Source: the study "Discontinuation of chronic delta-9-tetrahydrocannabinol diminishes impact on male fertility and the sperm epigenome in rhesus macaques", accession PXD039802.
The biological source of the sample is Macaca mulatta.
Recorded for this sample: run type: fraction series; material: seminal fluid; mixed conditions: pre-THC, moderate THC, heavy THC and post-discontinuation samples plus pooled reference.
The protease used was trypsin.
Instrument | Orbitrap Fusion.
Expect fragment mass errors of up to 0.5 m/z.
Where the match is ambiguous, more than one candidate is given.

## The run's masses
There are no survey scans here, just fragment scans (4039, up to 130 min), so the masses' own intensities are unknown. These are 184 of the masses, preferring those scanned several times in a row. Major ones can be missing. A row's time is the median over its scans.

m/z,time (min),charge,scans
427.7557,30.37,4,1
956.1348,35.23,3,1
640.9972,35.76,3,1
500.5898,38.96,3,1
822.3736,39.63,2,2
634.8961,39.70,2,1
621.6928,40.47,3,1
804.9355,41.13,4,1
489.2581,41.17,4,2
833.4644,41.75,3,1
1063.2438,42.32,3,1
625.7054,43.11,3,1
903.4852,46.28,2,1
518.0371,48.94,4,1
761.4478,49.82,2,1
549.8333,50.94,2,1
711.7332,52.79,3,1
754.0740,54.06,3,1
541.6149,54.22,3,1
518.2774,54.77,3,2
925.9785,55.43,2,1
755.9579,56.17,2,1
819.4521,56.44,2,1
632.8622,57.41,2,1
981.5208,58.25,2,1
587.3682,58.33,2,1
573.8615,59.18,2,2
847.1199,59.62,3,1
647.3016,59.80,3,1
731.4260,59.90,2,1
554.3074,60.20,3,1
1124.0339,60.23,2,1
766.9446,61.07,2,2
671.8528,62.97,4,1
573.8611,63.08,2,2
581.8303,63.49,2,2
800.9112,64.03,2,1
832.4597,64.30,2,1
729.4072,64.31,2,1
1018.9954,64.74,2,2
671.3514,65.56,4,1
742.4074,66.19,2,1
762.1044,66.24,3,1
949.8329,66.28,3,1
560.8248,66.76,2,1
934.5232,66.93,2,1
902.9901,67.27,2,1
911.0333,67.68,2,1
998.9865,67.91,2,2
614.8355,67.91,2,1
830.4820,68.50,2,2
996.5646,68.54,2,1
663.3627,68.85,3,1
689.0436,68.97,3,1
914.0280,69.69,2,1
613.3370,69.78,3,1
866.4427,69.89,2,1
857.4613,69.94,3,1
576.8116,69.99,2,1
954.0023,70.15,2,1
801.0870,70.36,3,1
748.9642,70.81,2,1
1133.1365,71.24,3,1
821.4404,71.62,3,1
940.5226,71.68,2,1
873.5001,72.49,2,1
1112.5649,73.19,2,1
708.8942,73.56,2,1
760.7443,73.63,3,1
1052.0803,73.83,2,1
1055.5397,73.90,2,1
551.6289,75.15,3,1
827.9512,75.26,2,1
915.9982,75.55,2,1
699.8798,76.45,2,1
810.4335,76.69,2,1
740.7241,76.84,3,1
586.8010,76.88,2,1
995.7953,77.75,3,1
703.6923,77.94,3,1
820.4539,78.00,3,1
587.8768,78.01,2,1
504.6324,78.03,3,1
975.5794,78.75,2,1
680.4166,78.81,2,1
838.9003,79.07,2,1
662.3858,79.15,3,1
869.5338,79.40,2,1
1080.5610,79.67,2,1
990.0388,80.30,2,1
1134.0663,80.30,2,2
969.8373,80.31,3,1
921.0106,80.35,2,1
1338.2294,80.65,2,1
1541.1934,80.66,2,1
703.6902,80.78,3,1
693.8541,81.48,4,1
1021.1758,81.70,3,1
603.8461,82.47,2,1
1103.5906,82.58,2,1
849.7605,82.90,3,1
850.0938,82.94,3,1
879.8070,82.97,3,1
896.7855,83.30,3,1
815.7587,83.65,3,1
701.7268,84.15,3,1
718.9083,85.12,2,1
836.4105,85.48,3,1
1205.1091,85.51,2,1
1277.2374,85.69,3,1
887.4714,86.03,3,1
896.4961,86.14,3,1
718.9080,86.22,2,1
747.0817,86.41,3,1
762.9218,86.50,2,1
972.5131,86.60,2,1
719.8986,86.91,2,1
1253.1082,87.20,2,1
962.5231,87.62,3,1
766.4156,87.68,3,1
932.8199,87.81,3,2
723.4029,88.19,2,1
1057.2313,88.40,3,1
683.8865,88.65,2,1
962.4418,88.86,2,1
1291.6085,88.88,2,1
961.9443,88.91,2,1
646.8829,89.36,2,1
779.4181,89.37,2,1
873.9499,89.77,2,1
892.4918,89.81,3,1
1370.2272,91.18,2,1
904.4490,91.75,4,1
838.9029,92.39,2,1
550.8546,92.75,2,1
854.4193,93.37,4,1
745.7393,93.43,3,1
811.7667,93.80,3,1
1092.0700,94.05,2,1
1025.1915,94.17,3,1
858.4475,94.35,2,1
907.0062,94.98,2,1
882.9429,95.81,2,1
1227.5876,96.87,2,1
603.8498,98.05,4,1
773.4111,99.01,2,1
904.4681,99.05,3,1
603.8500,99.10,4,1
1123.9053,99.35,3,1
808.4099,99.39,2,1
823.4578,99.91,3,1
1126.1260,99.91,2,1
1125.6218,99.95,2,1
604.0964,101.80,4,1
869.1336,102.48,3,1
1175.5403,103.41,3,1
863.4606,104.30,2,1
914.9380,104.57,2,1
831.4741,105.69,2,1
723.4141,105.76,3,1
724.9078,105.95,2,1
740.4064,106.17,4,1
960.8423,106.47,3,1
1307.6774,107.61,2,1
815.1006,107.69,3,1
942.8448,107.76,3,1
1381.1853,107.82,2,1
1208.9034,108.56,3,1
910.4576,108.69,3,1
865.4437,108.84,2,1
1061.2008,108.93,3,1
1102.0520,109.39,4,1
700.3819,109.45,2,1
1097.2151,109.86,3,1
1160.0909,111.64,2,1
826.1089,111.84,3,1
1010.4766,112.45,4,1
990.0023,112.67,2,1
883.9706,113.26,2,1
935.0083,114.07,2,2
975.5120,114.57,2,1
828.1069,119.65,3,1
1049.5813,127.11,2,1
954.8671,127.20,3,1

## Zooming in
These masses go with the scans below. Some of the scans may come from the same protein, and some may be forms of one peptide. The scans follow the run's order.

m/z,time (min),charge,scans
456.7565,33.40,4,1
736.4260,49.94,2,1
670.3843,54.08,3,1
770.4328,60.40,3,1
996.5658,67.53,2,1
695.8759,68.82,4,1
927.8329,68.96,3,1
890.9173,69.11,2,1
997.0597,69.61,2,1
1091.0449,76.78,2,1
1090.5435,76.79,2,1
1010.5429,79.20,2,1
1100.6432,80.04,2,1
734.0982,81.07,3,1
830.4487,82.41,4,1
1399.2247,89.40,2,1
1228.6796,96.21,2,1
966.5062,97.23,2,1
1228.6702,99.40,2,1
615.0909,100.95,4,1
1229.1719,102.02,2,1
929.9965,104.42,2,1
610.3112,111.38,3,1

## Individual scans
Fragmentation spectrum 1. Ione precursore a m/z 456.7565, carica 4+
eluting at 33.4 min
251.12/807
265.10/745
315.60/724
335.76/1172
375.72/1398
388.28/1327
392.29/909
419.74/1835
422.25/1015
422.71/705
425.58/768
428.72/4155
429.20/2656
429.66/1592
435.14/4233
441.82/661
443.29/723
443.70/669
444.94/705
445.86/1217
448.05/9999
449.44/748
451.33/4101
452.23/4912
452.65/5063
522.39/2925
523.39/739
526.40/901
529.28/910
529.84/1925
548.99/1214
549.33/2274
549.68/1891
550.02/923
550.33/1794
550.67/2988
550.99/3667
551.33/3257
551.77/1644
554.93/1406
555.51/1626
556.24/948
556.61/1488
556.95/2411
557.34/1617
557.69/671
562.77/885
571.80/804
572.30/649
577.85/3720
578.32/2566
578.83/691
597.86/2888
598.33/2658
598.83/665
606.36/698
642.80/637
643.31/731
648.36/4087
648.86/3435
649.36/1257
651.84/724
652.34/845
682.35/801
What it could be:
#1 [+304.2071]-SHTNRLEC[+57.0215]AK[+304.2071] - good
Peak assignments:
| m/z | ion |
|---|---|
| 392.29 | b1 |
| 435.14 | b8+++ |
| 451.33 | y1 |
| 452.65 | precursor-H2O++++ |
| 522.39 | y2 |
| 523.39 | y2 isotope |
| 529.28 | b2 |
| 571.80 | b7++ |
| 597.86 | y7++ |
| 648.36 | y8++ |
| 651.84 | b8++ |
| 682.35 | y3 |

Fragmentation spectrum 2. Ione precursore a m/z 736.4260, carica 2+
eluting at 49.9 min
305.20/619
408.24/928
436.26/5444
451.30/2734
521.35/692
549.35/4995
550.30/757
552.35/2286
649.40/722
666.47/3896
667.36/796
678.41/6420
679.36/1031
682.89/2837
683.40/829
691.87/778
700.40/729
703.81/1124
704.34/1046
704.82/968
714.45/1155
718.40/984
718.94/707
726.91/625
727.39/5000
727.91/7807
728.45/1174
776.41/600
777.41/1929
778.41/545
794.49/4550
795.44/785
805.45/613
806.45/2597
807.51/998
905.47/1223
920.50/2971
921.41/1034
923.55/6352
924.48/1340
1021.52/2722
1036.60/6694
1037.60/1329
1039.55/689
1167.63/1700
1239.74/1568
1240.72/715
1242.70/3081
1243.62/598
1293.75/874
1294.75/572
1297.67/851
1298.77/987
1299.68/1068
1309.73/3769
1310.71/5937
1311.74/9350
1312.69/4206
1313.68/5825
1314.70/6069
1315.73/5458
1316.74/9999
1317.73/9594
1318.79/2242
What it could be:
#1 [+304.2071]-MIEQNTK[+304.2071] - firm
Peak assignments:
| m/z | ion |
|---|---|
| 408.24 | a1 |
| 436.26 | b1 |
| 451.30 | y1 |
| 521.35 | a2 |
| 549.35 | b2 |
| 550.30 | b2 isotope |
| 552.35 | y2 |
| 649.40 | y3-NH3 |
| 666.47 | y3 |
| 667.36 | y3 isotope |
| 678.41 | b3 |
| 679.36 | b3 isotope |
| 727.91 | precursor-H2O++ |
| 776.41 | y4-H2O |
| 777.41 | y4-NH3 |
| 794.49 | y4 |
| 795.44 | y4 isotope |
| 806.45 | b4 |
| 807.51 | b4 isotope |
| 905.47 | y5-H2O |
| 920.50 | b5 |
| 921.41 | b5 isotope |
| 923.55 | y5 |
| 924.48 | y5 isotope |
| 1021.52 | b6 |
| 1036.60 | y6 |
| 1037.60 | y6 isotope |

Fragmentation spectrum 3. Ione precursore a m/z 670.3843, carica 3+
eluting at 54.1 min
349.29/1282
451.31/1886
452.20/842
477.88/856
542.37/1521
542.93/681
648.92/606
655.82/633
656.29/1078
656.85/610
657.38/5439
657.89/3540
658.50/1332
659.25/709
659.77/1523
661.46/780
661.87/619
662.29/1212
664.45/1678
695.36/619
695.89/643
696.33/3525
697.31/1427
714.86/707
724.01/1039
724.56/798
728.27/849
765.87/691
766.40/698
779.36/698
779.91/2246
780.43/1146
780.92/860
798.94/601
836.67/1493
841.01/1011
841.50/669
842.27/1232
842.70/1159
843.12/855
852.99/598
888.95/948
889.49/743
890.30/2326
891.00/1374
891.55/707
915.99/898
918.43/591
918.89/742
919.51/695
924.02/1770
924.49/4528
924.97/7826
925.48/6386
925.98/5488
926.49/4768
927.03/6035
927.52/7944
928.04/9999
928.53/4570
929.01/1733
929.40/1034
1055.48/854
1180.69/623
What it could be:
#1 [+304.2071]-FEDTEEAK[+304.2071]K[+304.2071] - firm
Peak assignments:
| m/z | ion |
|---|---|
| 451.31 | y1 |
| 477.88 | y3++ |
| 542.37 | y4++ |
| 657.38 | y6++ |
| 664.45 | precursor-H2O+++ |
| 696.33 | b3 |
| 697.31 | b3 isotope |
| 714.86 | y7++ |
| 779.91 | b8++ or y8++ |
| 1055.48 | b6 |

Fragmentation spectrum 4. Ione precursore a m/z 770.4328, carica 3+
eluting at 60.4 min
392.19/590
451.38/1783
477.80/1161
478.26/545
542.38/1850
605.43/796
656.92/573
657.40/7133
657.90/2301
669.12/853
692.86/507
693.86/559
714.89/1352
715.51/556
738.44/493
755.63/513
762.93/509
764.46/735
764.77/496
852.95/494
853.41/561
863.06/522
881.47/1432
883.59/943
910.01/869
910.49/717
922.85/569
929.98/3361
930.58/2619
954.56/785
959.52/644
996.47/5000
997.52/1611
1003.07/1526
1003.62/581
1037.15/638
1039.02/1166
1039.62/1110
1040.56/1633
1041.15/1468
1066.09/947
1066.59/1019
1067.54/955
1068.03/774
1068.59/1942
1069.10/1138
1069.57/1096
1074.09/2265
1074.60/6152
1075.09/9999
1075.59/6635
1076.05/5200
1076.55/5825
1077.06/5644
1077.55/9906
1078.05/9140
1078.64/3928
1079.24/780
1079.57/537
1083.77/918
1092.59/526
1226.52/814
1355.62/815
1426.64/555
Compared with scan 3, this peptide measures about 300.15 Da heavier. Recurring here: scan 3's y1, y3++, y4++, y6++ and y7++. Shifted by that mass: that scan's b3 to 996.47 (b6 here), b6 to 1355.62 (b9 here).
What it could be:
#1 [+304.2071]-SVNFEDTEEAK[+304.2071]K[+304.2071] - firm
Peak assignments:
| m/z | ion |
|---|---|
| 392.19 | b1 |
| 451.38 | y1 |
| 477.80 | y3++ |
| 542.38 | y4++ |
| 605.43 | b3 |
| 657.40 | y6++ |
| 714.89 | y7++ |
| 764.46 | precursor-H2O+++ |
| 852.95 | y9++ |
| 881.47 | b5 |
| 883.59 | y2 |
| 910.01 | y10++ |
| 929.98 | b11++ |
| 954.56 | y3 |
| 959.52 | y11++ |
| 996.47 | b6 |
| 997.52 | b6 isotope |
| 1066.59 | y4-NH3 |
| 1083.77 | y4 |
| 1226.52 | b8 |
| 1355.62 | b9 |
| 1426.64 | b10 |

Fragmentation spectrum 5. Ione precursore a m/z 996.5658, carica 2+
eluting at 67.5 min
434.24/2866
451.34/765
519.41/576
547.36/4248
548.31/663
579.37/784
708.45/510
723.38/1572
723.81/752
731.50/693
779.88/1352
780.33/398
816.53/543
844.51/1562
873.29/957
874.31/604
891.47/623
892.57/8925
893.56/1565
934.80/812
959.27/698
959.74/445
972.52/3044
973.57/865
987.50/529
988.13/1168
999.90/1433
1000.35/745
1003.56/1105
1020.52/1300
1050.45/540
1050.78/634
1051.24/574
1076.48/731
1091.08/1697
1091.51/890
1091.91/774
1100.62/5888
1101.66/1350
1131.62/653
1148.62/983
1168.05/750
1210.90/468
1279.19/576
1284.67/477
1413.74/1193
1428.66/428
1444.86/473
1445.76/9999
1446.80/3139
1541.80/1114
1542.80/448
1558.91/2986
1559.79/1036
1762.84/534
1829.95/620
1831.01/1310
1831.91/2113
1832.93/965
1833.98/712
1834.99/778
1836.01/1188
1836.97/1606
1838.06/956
What it could be:
#1 [+304.2071]-ELPSLQQPSEQK[+304.2071] - firm
Peak assignments:
| m/z | ion |
|---|---|
| 434.24 | b1 |
| 451.34 | y1 |
| 519.41 | a2 |
| 547.36 | b2 |
| 548.31 | b2 isotope |
| 579.37 | y2 |
| 708.45 | y3 |
| 723.38 | y10++ |
| 731.50 | b4 |
| 779.88 | y11++ |
| 816.53 | a5 |
| 844.51 | b5 |
| 892.57 | y5 |
| 893.56 | y5 isotope |
| 972.52 | b6 |
| 973.57 | b6 isotope |
| 987.50 | precursor-H2O++ |
| 1003.56 | y6-NH3 |
| 1020.52 | y6 |
| 1100.62 | b7 |
| 1101.66 | b7 isotope |
| 1131.62 | y7-NH3 |
| 1148.62 | y7 |
| 1284.67 | b9 |
| 1413.74 | b10 |
| 1428.66 | y10-NH3 |
| 1445.76 | y10 |
| 1446.80 | y10 isotope |
| 1541.80 | b11 |
| 1542.80 | b11 isotope |
| 1558.91 | y11 |
| 1559.79 | y11 isotope |

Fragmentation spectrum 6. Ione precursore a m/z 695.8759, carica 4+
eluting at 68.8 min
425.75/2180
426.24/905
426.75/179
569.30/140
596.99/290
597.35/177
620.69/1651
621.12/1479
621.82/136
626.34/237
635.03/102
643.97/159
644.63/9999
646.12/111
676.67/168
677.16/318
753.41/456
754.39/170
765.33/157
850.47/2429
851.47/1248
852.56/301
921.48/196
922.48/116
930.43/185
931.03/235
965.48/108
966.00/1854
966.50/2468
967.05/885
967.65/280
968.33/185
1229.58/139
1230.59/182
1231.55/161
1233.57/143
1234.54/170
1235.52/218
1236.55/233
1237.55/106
What it could be:
#1 [+304.2071]-QLRPEHFQEVGYAAPPSPPLSR - tentative
Peak assignments:
| m/z | ion |
|---|---|
| 425.75 | y8++ |
| 596.99 | b12+++ |
| 620.69 | b13+++ |
| 644.63 | b14+++ |
| 753.41 | y7 |
| 754.39 | y7 isotope |
| 850.47 | y8 |
| 851.47 | y8 isotope |
| 966.50 | b14++ |

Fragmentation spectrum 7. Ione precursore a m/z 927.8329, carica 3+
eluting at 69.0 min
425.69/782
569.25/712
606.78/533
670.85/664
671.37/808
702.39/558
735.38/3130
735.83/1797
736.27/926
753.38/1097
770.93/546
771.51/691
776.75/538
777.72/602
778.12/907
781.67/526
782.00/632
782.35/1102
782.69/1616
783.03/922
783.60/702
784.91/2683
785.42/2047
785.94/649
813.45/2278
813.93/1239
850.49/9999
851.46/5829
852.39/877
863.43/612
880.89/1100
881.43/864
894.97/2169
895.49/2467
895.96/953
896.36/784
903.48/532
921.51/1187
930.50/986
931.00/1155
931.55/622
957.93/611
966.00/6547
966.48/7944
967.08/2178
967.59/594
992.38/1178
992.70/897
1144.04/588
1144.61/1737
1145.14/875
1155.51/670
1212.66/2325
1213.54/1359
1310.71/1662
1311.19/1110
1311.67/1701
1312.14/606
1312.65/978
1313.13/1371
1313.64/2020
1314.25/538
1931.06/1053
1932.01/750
What it could be:
#1 [+304.2071]-QLRPEHFQEVGYAAPPSPPLSR via the M+1 peak - fair
#2 [+304.2071]-Q[+0.9840]LRPEHFQEVGYAAPPSPPLSR - speculative
Peak assignments, assuming the first:
| m/z | ion |
|---|---|
| 425.69 | y8++ |
| 670.85 | b8++ |
| 702.39 | b3 |
| 735.83 | b9++ |
| 753.38 | y7 |
| 771.51 | a4 |
| 784.91 | y15++ or b10++ |
| 813.45 | b11++ |
| 850.49 | y8 |
| 851.46 | y8 isotope |
| 894.97 | b12++ |
| 903.48 | y9-H2O |
| 921.51 | y9 |
| 930.50 | b13++ |
| 966.48 | b14++ |
| 992.70 | y10 |
| 1155.51 | y11 |
| 1212.66 | y12 or b7 |
| 1311.67 | y13 |
| 1931.06 | b14 |
| 1932.01 | b14 isotope |

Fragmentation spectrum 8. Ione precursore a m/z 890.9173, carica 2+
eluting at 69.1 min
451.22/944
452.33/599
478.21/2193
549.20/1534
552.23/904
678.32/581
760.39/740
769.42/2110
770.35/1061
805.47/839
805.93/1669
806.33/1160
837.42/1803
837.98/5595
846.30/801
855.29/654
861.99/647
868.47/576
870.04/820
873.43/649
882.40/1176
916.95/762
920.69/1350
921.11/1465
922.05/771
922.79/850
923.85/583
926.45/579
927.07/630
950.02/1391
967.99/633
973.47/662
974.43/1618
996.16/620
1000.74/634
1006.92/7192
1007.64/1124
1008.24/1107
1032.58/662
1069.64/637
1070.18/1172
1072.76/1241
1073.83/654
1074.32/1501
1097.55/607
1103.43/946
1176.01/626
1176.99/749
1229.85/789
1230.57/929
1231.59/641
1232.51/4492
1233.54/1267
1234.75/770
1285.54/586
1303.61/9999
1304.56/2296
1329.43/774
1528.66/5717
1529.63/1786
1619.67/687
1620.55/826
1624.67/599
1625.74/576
What it could be:
#1 [+304.2071]-FSC[+57.0215]FQEEAPQPH - firm
Peak assignments:
| m/z | ion |
|---|---|
| 478.21 | y4 |
| 549.20 | y5 |
| 678.32 | y6 |
| 846.30 | b4 |
| 974.43 | b5 |
| 1103.43 | b6 |
| 1232.51 | b7 |
| 1233.54 | b7 isotope |
| 1285.54 | b8-H2O |
| 1303.61 | b8 |
| 1304.56 | b8 isotope |
| 1329.43 | y11 |
| 1528.66 | b10 |
| 1529.63 | b10 isotope |
| 1625.74 | b11 |

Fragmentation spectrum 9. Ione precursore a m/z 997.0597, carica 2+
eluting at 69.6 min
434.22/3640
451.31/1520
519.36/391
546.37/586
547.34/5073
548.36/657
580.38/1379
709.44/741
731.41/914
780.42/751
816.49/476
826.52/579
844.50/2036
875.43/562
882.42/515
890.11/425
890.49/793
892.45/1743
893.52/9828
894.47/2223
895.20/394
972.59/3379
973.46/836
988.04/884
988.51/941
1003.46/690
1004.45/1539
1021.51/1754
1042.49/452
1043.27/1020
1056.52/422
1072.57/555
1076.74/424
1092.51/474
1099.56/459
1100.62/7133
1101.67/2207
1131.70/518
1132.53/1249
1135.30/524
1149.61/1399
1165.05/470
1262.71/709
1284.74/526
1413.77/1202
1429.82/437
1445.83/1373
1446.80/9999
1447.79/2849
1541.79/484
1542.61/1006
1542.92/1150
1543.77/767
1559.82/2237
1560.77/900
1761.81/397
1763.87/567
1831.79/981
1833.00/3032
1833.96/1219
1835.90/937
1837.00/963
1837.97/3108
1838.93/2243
Against scan 5, this peptide measures about 0.99 Da heavier. Shared peaks include that scan's b2, b4, b5, b6, b7, b9, b10 and y1.
What it could be:
#1 [+304.2071]-ELPSLQQPSEQ[+0.9840]K[+304.2071] - firm
Peak assignments:
| m/z | ion |
|---|---|
| 434.22 | b1 |
| 451.31 | y1 |
| 519.36 | a2 |
| 547.34 | b2 |
| 548.36 | b2 isotope |
| 580.38 | y2 |
| 709.44 | y3 |
| 731.41 | b4 |
| 780.42 | y11++ |
| 816.49 | a5 |
| 826.52 | b5-H2O |
| 844.50 | b5 |
| 875.43 | y5-H2O |
| 893.52 | y5 |
| 894.47 | y5 isotope |
| 972.59 | b6 |
| 973.46 | b6 isotope |
| 988.04 | precursor-H2O++ |
| 1003.46 | y6-H2O |
| 1004.45 | y6-NH3 |
| 1021.51 | y6 |
| 1072.57 | a7 |
| 1100.62 | b7 |
| 1101.67 | b7 isotope |
| 1131.70 | y7-H2O |
| 1132.53 | y7-NH3 |
| 1149.61 | y7 |
| 1262.71 | y8 |
| 1284.74 | b9 |
| 1413.77 | b10 |
| 1429.82 | y10-NH3 |
| 1446.80 | y10 |
| 1447.79 | y10 isotope |
| 1541.79 | y11-H2O |
| 1542.92 | b11 or y11-NH3 |
| 1559.82 | y11 |
| 1560.77 | y11 isotope |

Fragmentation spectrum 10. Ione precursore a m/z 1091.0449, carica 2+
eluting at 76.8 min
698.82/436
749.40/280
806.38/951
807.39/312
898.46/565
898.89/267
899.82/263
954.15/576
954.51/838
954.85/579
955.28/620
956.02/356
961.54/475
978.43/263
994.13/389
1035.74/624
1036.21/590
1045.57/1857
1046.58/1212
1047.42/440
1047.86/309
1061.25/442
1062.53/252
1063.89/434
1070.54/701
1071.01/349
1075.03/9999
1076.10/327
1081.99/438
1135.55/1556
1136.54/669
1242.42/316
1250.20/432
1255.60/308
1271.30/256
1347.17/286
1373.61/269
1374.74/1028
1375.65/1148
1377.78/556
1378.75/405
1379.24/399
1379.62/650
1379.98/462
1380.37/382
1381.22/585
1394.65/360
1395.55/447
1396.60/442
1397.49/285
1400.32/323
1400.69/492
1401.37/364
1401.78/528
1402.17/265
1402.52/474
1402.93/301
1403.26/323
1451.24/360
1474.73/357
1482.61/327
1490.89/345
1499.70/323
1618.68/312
What it could be: not identified

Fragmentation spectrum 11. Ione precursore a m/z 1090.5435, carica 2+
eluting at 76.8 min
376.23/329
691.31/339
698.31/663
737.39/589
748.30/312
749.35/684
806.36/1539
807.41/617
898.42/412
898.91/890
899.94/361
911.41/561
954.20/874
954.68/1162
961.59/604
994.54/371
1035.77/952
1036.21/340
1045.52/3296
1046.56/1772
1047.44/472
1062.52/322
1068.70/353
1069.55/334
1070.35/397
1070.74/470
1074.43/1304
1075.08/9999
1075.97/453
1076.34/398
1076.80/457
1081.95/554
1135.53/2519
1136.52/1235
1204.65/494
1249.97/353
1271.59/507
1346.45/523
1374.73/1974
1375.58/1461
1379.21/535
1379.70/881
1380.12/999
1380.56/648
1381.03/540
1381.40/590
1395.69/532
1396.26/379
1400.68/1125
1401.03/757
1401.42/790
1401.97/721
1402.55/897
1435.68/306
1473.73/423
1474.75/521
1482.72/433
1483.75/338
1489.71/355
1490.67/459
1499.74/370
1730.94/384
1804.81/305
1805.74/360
What it could be:
#1 [+304.2071]-AWEDTLDK[+304.2071]YC[+57.0215]DR - good
Peak assignments:
| m/z | ion |
|---|---|
| 376.23 | b1 |
| 691.31 | b3 |
| 806.36 | b4 |
| 807.41 | b4 isotope |
| 1045.52 | y5 |
| 1046.56 | y5 isotope |
| 1135.53 | b7 |
| 1136.52 | b7 isotope |
| 1374.73 | y8 |
| 1375.58 | y8 isotope |
| 1489.71 | y9 |
| 1730.94 | b9 |
| 1804.81 | y11 |
| 1805.74 | y11 isotope |

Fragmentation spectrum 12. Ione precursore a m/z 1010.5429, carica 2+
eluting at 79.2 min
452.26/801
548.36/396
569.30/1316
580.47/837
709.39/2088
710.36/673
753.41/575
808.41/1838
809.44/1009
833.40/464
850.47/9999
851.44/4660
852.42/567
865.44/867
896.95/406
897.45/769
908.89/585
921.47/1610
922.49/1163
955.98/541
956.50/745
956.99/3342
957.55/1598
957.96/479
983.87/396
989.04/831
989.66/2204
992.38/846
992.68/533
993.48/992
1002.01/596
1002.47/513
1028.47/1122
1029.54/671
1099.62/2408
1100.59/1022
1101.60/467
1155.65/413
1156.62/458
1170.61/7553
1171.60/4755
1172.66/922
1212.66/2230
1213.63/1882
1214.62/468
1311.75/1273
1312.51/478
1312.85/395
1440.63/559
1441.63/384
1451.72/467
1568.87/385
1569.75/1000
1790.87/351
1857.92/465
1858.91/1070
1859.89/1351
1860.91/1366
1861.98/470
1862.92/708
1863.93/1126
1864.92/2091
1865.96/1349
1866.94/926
What it could be:
#1 [+304.2071]-FQEVGYAAPPSPPLSR - firm
Peak assignments:
| m/z | ion |
|---|---|
| 452.26 | b1 |
| 569.30 | y5 |
| 580.47 | b2 |
| 709.39 | b3 |
| 710.36 | b3 isotope |
| 753.41 | y7 |
| 808.41 | b4 |
| 809.44 | b4 isotope |
| 833.40 | y8-NH3 |
| 850.47 | y8 |
| 851.44 | y8 isotope |
| 865.44 | b5 |
| 921.47 | y9 |
| 922.49 | y9 isotope |
| 992.68 | y10 |
| 1028.47 | b6 |
| 1029.54 | b6 isotope |
| 1099.62 | b7 |
| 1100.59 | b7 isotope |
| 1155.65 | y11 |
| 1170.61 | b8 |
| 1171.60 | b8 isotope |
| 1212.66 | y12 |
| 1213.63 | y12 isotope |
| 1311.75 | y13 |
| 1440.63 | y14 |
| 1441.63 | y14 isotope |
| 1451.72 | b11 |
| 1568.87 | y15 |

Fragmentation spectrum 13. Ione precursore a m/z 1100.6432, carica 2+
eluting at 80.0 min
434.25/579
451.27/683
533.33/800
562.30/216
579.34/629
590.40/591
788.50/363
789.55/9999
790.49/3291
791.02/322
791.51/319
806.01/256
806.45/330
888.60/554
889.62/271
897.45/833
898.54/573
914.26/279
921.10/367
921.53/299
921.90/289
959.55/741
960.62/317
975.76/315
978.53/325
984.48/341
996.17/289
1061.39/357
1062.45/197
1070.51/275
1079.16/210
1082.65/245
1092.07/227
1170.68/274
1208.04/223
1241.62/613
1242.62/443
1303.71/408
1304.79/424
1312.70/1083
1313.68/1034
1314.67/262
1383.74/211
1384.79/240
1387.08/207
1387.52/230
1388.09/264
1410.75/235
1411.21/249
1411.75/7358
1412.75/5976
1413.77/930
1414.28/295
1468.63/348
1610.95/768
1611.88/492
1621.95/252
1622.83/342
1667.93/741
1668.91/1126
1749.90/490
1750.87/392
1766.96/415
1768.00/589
What it could be:
#1 [+304.2071]-EVGPPLSQEAVPLQK[+304.2071] - firm
Peak assignments:
| m/z | ion |
|---|---|
| 451.27 | y1 |
| 533.33 | b2 |
| 579.34 | y2 |
| 590.40 | b3 |
| 789.55 | y4 |
| 790.49 | y4 isotope |
| 806.01 | y12++ |
| 888.60 | y5 |
| 889.62 | y5 isotope |
| 897.45 | b6 |
| 898.54 | b6 isotope |
| 959.55 | y6 |
| 960.62 | y6 isotope |
| 984.48 | b7 |
| 1241.62 | b9 |
| 1242.62 | b9 isotope |
| 1303.71 | y9 |
| 1312.70 | b10 |
| 1313.68 | b10 isotope |
| 1383.74 | a11 |
| 1411.75 | b11 |
| 1412.75 | b11 isotope |
| 1610.95 | y12 |
| 1611.88 | y12 isotope |
| 1621.95 | b13 |
| 1667.93 | y13 |
| 1766.96 | y14 |

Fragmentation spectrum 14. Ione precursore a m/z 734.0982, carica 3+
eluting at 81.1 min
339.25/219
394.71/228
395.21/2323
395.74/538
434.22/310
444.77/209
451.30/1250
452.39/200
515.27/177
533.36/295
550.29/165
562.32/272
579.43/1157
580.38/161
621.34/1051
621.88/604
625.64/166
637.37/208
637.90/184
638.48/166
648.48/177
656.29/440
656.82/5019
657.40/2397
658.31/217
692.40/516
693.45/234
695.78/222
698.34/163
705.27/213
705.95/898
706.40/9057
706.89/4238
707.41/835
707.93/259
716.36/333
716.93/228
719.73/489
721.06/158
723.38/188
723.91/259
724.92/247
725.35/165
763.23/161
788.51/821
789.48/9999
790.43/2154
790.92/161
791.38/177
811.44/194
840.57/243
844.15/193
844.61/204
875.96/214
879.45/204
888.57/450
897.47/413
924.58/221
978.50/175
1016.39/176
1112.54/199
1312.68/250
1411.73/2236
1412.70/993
Same neutral mass as scan 13, at another charge. The peaks in common include scan 13's b2, b6, b10, b11, y1, y2, y4 and y5.
What it could be:
#1 [+304.2071]-EVGPPLSQEAVPLQK[+304.2071] - firm
Peak assignments:
| m/z | ion |
|---|---|
| 395.21 | y4++ |
| 444.77 | y5++ |
| 451.30 | y1 |
| 452.39 | y1 isotope |
| 533.36 | b2 |
| 579.43 | y2 |
| 580.38 | y2 isotope |
| 621.34 | b9++ |
| 656.82 | b10++ |
| 692.40 | y3 |
| 693.45 | y3 isotope |
| 706.40 | b11++ |
| 789.48 | y4 |
| 790.43 | y4 isotope |
| 879.45 | b6-H2O |
| 888.57 | y5 |
| 897.47 | b6 |
| 1312.68 | b10 |
| 1411.73 | b11 |
| 1412.70 | b11 isotope |

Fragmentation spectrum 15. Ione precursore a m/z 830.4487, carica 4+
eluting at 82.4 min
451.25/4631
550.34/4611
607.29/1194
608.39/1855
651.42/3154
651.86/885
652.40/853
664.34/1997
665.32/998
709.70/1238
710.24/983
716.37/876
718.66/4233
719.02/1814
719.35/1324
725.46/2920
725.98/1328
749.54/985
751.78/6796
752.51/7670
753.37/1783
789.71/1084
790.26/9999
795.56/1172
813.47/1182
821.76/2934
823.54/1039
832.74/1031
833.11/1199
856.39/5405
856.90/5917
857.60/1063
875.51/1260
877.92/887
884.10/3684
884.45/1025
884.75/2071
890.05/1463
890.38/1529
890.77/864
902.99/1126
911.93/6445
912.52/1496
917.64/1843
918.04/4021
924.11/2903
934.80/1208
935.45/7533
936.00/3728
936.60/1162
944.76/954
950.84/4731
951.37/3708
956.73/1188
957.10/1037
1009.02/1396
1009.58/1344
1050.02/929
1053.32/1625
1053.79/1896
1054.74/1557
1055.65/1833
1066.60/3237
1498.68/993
What it could be:
#1 [+304.2071]-PFDVEATK[+304.2071]EEDFHVDQATTVK[+304.2071] - firm
Peak assignments:
| m/z | ion |
|---|---|
| 451.25 | y1 |
| 550.34 | y2 |
| 651.42 | y3 |
| 651.86 | y9++ |
| 664.34 | b3 |
| 665.32 | b3 isotope |
| 718.66 | b13+++ |
| 725.46 | y10++ |
| 751.78 | b14+++ |
| 752.51 | y4 |
| 753.37 | y4 isotope |
| 790.26 | b15+++ |
| 813.47 | b9++ |
| 823.54 | y5 |
| 856.39 | b17+++ |
| 877.92 | b10++ |
| 890.38 | b18+++ |
| 911.93 | y13++ |
| 924.11 | b19+++ or y19+++ |
| 935.45 | b11++ |
| 951.37 | y6 |
| 957.10 | b20+++ |
| 1009.02 | b12++ |
| 1066.60 | y7 |

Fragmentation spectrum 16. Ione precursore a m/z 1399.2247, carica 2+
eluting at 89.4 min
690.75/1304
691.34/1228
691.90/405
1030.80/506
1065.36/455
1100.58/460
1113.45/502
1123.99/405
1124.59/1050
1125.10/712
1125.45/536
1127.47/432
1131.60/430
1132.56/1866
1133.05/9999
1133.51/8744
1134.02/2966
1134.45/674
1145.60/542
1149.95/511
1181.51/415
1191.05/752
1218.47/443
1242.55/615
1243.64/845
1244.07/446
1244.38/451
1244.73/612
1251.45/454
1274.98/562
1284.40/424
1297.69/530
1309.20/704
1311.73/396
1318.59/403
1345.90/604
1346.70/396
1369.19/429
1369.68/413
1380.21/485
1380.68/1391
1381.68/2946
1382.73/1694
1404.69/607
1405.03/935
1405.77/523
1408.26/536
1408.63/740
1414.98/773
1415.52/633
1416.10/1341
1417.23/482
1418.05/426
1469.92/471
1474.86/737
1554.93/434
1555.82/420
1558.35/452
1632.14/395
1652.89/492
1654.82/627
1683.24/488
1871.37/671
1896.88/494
What it could be:
#1 [+304.2071]-LDGFPPGRPSPENLNQIC[+57.0215]LPDR via the M+1 peak - speculative
Peak assignments:
| m/z | ion |
|---|---|
| 1127.47 | b8-NH3 |
| 1133.05 | y20++ |
| 1242.55 | y10 |
| 1311.73 | b10-NH3 |
| 1408.63 | b11-NH3 |
| 1554.93 | b12 |
| 1652.89 | y14 |

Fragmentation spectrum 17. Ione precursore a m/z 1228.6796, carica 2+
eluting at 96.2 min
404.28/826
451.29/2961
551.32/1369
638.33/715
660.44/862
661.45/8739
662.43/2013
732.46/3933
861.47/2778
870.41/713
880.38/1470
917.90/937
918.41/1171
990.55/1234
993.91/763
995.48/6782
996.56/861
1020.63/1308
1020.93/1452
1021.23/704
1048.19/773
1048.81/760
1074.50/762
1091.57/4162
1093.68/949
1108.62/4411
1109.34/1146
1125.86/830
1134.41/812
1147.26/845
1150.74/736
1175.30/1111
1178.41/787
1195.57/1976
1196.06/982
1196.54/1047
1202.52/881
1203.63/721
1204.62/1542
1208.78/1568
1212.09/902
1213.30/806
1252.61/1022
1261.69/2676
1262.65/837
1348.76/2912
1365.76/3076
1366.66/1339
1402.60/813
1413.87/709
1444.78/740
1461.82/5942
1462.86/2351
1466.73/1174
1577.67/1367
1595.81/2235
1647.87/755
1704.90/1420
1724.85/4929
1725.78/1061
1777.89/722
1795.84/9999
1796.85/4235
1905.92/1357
What it could be:
#1 [+304.2071]-VFSNGADLSGITEEAPLK[+304.2071] - firm
Peak assignments:
| m/z | ion |
|---|---|
| 404.28 | b1 |
| 451.29 | y1 |
| 551.32 | b2 |
| 638.33 | b3 |
| 661.45 | y3 |
| 662.43 | y3 isotope |
| 732.46 | y4 |
| 861.47 | y5 |
| 880.38 | b6 |
| 990.55 | y6 |
| 995.48 | b7 |
| 996.56 | b7 isotope |
| 1074.50 | y7-NH3 |
| 1091.57 | y7 |
| 1108.62 | b8 |
| 1195.57 | b9 |
| 1204.62 | y8 |
| 1252.61 | b10 |
| 1261.69 | y9 |
| 1262.65 | y9 isotope |
| 1348.76 | y10 |
| 1365.76 | b11 |
| 1366.66 | b11 isotope |
| 1444.78 | y11-NH3 |
| 1461.82 | y11 |
| 1462.86 | y11 isotope |
| 1466.73 | b12 |
| 1595.81 | b13 |
| 1647.87 | y13 |
| 1704.90 | y14 |
| 1724.85 | b14 |
| 1725.78 | b14 isotope |
| 1777.89 | b15-H2O |
| 1795.84 | b15 |
| 1796.85 | b15 isotope |
| 1905.92 | y16 |

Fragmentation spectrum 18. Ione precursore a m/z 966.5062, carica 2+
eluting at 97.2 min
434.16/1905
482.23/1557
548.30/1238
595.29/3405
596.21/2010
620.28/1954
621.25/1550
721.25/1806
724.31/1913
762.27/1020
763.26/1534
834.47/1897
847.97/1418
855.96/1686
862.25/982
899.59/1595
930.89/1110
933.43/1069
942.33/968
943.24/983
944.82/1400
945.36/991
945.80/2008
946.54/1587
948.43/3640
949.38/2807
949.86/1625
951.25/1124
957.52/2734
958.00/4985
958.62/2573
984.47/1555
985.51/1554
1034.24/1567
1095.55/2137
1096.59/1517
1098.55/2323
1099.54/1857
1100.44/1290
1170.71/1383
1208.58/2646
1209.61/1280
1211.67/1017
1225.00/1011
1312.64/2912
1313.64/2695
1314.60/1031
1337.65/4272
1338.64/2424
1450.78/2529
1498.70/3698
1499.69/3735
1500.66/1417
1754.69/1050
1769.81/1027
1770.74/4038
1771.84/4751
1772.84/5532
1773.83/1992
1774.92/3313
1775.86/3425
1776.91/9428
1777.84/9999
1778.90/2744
What it could be:
#1 [+304.2071]-Q[+0.9840]GETLNFLEIGYSR - firm
Peak assignments:
| m/z | ion |
|---|---|
| 434.16 | b1 |
| 482.23 | y4 |
| 595.29 | y5 |
| 620.28 | b3 |
| 721.25 | b4 |
| 724.31 | y6 |
| 834.47 | b5 |
| 948.43 | b6 |
| 949.38 | b6 isotope |
| 957.52 | precursor-H2O++ |
| 984.47 | y8 |
| 1095.55 | b7 |
| 1096.59 | b7 isotope |
| 1098.55 | y9 |
| 1099.54 | y9 isotope |
| 1208.58 | b8 |
| 1209.61 | b8 isotope |
| 1211.67 | y10 |
| 1312.64 | y11 |
| 1313.64 | y11 isotope |
| 1337.65 | b9 |
| 1338.64 | b9 isotope |
| 1450.78 | b10 |
| 1498.70 | y13 |
| 1499.69 | y13 isotope |

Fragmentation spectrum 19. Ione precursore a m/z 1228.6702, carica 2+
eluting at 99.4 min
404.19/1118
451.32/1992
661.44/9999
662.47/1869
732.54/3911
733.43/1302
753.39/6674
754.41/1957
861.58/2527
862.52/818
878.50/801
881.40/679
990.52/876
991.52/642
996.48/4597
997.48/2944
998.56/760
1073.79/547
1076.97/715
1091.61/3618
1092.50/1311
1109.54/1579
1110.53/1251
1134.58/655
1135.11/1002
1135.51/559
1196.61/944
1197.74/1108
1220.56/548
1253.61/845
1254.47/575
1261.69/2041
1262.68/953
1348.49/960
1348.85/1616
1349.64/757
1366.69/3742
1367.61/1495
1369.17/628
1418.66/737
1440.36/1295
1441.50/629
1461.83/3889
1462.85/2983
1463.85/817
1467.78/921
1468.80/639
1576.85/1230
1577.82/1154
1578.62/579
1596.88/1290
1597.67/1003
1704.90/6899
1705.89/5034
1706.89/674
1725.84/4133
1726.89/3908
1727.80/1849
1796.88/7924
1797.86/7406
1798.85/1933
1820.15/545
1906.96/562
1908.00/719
Same precursor as scan 17, but 3 min later. The peaks in common include scan 17's y4, y5, y6, y7, y9, y10, y11 and y14.
What it could be:
#1 [+304.2071]-VFSNGADLSGITEEAPLK[+304.2071] - good
Peak assignments:
| m/z | ion |
|---|---|
| 404.19 | b1 |
| 451.32 | y1 |
| 661.44 | y3 |
| 662.47 | y3 isotope |
| 732.54 | y4 |
| 733.43 | y4 isotope |
| 861.58 | y5 |
| 990.52 | y6 |
| 991.52 | y6 isotope |
| 1091.61 | y7 |
| 1092.50 | y7 isotope |
| 1261.69 | y9 |
| 1262.68 | y9 isotope |
| 1348.85 | y10 |
| 1461.83 | y11 |
| 1462.85 | y11 isotope |
| 1576.85 | y12 |
| 1704.90 | y14 |
| 1705.89 | y14 isotope |

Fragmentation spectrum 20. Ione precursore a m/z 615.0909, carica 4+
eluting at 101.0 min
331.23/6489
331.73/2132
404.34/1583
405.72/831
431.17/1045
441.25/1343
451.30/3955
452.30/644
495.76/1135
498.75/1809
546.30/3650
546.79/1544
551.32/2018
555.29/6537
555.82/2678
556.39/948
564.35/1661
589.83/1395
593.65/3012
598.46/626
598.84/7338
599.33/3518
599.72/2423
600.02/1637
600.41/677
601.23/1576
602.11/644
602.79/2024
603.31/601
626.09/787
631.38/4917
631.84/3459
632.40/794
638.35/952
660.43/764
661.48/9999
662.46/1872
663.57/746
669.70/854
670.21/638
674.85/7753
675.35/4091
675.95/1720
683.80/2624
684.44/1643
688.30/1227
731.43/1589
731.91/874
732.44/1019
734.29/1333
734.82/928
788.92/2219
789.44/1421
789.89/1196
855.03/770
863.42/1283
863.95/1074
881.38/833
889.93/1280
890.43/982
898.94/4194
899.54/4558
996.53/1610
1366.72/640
Compared with scan 17, the neutral mass is about 0.99 Da heavier. The peaks in common include that scan's b1, b2, b3, y1 and y3.
What it could be:
#1 [+304.2071]-VFSN[+0.9840]GADLSGITEEAPLK[+304.2071] - good
Peak assignments:
| m/z | ion |
|---|---|
| 331.23 | y3++ |
| 404.34 | b1 |
| 431.17 | y5++ |
| 451.30 | y1 |
| 452.30 | y1 isotope |
| 495.76 | y6++ |
| 546.30 | y2-H2O or y7++ |
| 551.32 | b2 |
| 555.29 | b8++ |
| 564.35 | y2 |
| 589.83 | b9-H2O++ |
| 598.84 | b9++ |
| 602.79 | y8++ |
| 631.38 | y9++ |
| 638.35 | b3 |
| 661.48 | y3 |
| 662.46 | y3 isotope |
| 674.85 | y10++ |
| 683.80 | b11++ |
| 731.43 | y11++ |
| 734.29 | b12++ |
| 788.92 | y12++ |
| 863.42 | b14++ or b6-H2O |
| 881.38 | b6 |
| 889.93 | b15-H2O++ |
| 898.94 | b15++ |
| 996.53 | b7 |
| 1366.72 | b11 |

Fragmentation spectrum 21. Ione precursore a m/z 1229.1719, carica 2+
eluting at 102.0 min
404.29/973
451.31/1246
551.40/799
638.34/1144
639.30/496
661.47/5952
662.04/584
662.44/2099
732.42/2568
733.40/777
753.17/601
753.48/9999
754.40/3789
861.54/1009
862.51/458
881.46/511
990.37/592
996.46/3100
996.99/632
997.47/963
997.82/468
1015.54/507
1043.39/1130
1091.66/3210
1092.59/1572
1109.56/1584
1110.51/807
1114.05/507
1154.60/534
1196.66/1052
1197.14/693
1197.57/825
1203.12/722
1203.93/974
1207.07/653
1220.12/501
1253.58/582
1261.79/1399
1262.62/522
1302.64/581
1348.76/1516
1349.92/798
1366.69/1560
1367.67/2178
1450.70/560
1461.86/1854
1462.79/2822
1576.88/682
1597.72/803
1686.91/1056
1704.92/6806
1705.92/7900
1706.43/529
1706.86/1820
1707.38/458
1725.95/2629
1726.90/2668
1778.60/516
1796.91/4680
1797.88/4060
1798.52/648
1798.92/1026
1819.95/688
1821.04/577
The same neutral mass as scan 20, in a different charge state. Recurring here: scan 20's b1, b2, b3, b6, b7, b11, y1 and y3.
What it could be:
#1 [+304.2071]-VFSN[+0.9840]GADLSGITEEAPLK[+304.2071] - firm
Peak assignments:
| m/z | ion |
|---|---|
| 404.29 | b1 |
| 451.31 | y1 |
| 551.40 | b2 |
| 638.34 | b3 |
| 639.30 | b3 isotope |
| 661.47 | y3 |
| 732.42 | y4 |
| 733.40 | y4 isotope |
| 753.48 | b4 |
| 754.40 | b4 isotope |
| 861.54 | y5 |
| 862.51 | y5 isotope |
| 881.46 | b6 |
| 996.46 | b7 |
| 1091.66 | y7 |
| 1109.56 | b8 |
| 1110.51 | b8 isotope |
| 1196.66 | b9 |
| 1220.12 | precursor-H2O++ |
| 1253.58 | b10 |
| 1261.79 | y9 |
| 1262.62 | y9 isotope |
| 1348.76 | y10 |
| 1349.92 | y10 isotope |
| 1366.69 | b11 |
| 1450.70 | b12-NH3 |
| 1461.86 | y11 |
| 1576.88 | y12 |
| 1686.91 | y14-H2O |
| 1704.92 | y14 |
| 1705.92 | y14 isotope |
| 1725.95 | b14 |
| 1726.90 | b14 isotope |
| 1796.91 | b15 |
| 1797.88 | b15 isotope |
| 1819.95 | y15 |
| 1821.04 | y15 isotope |

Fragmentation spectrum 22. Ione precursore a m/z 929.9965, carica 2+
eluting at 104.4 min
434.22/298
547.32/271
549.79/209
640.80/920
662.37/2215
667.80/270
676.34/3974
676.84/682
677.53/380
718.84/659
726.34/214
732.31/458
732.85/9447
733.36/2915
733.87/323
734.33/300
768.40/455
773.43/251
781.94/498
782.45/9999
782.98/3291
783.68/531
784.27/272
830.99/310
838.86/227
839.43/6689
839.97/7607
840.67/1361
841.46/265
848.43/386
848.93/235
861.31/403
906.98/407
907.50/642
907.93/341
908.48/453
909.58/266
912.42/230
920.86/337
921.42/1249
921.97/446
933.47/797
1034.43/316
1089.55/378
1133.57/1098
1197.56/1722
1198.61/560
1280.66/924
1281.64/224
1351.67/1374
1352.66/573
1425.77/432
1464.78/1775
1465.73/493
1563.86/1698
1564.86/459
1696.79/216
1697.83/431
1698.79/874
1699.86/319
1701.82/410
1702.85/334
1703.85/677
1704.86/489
What it could be:
#1 [+304.2071]-ELDRDTVFALVNY - firm
Peak assignments:
| m/z | ion |
|---|---|
| 434.22 | b1 |
| 547.32 | b2 |
| 640.80 | b8++ |
| 662.37 | b3 |
| 676.34 | b9++ |
| 726.34 | y6 |
| 732.85 | b10++ |
| 782.45 | b11++ |
| 839.43 | b12++ |
| 933.47 | b5 |
| 1034.43 | b6 |
| 1133.57 | b7 |
| 1197.56 | y10 |
| 1198.61 | y10 isotope |
| 1280.66 | b8 |
| 1281.64 | b8 isotope |
| 1351.67 | b9 |
| 1352.66 | b9 isotope |
| 1425.77 | y12 |
| 1464.78 | b10 |
| 1465.73 | b10 isotope |
| 1563.86 | b11 |
| 1564.86 | b11 isotope |

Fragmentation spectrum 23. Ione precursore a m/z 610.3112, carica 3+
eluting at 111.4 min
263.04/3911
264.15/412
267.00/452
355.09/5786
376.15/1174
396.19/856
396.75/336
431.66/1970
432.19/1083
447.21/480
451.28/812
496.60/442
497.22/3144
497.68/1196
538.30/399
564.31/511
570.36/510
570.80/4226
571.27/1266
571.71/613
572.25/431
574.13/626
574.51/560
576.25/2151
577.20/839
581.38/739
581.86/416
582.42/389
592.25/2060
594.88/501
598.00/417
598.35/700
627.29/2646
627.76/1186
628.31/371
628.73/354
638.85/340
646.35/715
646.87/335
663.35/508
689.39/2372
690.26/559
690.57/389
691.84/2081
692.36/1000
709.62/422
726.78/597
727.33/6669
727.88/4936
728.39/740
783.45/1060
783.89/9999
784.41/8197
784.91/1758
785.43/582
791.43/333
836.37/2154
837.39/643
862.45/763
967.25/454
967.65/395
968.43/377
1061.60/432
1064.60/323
What it could be:
#1 [+304.2071]-GTEAAGAMFLEAIPM[+15.9949] - good
Peak assignments:
| m/z | ion |
|---|---|
| 263.04 | y2 |
| 376.15 | y3 |
| 396.19 | b6++ |
| 431.66 | b7++ |
| 447.21 | y4 |
| 497.22 | b8++ |
| 564.31 | a3 |
| 570.80 | b9++ |
| 576.25 | y5 |
| 577.20 | y5 isotope |
| 592.25 | b3 |
| 627.29 | b10++ |
| 663.35 | b4 |
| 689.39 | y6 |
| 690.26 | y6 isotope |
| 691.84 | b11++ |
| 727.33 | b12++ |
| 783.89 | b13++ |
| 791.43 | b6 |
| 836.37 | y7 |
| 837.39 | y7 isotope |
| 862.45 | b7 |

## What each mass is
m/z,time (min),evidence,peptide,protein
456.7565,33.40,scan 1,[+304.2071]-SHTNRLEC[+57.0215]AK[+304.2071],ECM1
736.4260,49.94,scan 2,[+304.2071]-MIEQNTK[+304.2071],SERPINA1
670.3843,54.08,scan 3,[+304.2071]-FEDTEEAK[+304.2071]K[+304.2071],SERPINA1
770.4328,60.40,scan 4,[+304.2071]-SVNFEDTEEAK[+304.2071]K[+304.2071],SERPINA1
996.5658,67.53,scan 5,[+304.2071]-ELPSLQQPSEQK[+304.2071],ECM1
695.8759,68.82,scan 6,[+304.2071]-QLRPEHFQEVGYAAPPSPPLSR (uncertain),"ECM1, if the peptide is right"
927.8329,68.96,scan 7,[+304.2071]-QLRPEHFQEVGYAAPPSPPLSR via the M+1 peak (modification uncertain),ECM1
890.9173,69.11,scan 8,[+304.2071]-FSC[+57.0215]FQEEAPQPH,ECM1
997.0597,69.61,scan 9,[+304.2071]-ELPSLQQPSEQ[+0.9840]K[+304.2071],ECM1
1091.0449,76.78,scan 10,unknown,-
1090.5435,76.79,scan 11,[+304.2071]-AWEDTLDK[+304.2071]YC[+57.0215]DR,ECM1
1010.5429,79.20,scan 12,[+304.2071]-FQEVGYAAPPSPPLSR,ECM1
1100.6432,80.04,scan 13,[+304.2071]-EVGPPLSQEAVPLQK[+304.2071],ECM1
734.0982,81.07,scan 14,[+304.2071]-EVGPPLSQEAVPLQK[+304.2071],ECM1
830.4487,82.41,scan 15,[+304.2071]-PFDVEATK[+304.2071]EEDFHVDQATTVK[+304.2071],SERPINA1
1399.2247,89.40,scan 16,[+304.2071]-LDGFPPGRPSPENLNQIC[+57.0215]LPDR via the M+1 peak (only a guess),"ECM1, if the peptide is right"
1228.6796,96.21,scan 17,[+304.2071]-VFSNGADLSGITEEAPLK[+304.2071],SERPINA1
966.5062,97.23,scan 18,[+304.2071]-Q[+0.9840]GETLNFLEIGYSR,ECM1
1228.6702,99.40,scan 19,[+304.2071]-VFSNGADLSGITEEAPLK[+304.2071],SERPINA1
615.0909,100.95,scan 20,[+304.2071]-VFSN[+0.9840]GADLSGITEEAPLK[+304.2071],SERPINA1
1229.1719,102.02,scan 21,[+304.2071]-VFSN[+0.9840]GADLSGITEEAPLK[+304.2071],SERPINA1
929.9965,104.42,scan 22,[+304.2071]-ELDRDTVFALVNY,SERPINA1
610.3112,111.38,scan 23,[+304.2071]-GTEAAGAMFLEAIPM[+15.9949],SERPINA1

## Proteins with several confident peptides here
- Scans 1, 5, 7, 8, 9, 11, 12, 13, 14 and 18: 8 peptides of Extracellular matrix protein 1 (ECM1, A0A5K1UPK1). These scans cover residues 32-53, 128-154, 233-246, 252-261, 294-305 and 388-399 of its 567 residues. Scans 6 and 16 may belong here too.
- Scans 2, 3, 4, 15, 17, 19, 20, 21, 22 and 23: 7 peptides of Alpha-1-antitrypsin (SERPINA1, F6U0C8). These scans cover residues 208-219, 239-251, 261-281, 375-392, 408-422 and 438-444 of its 458 residues.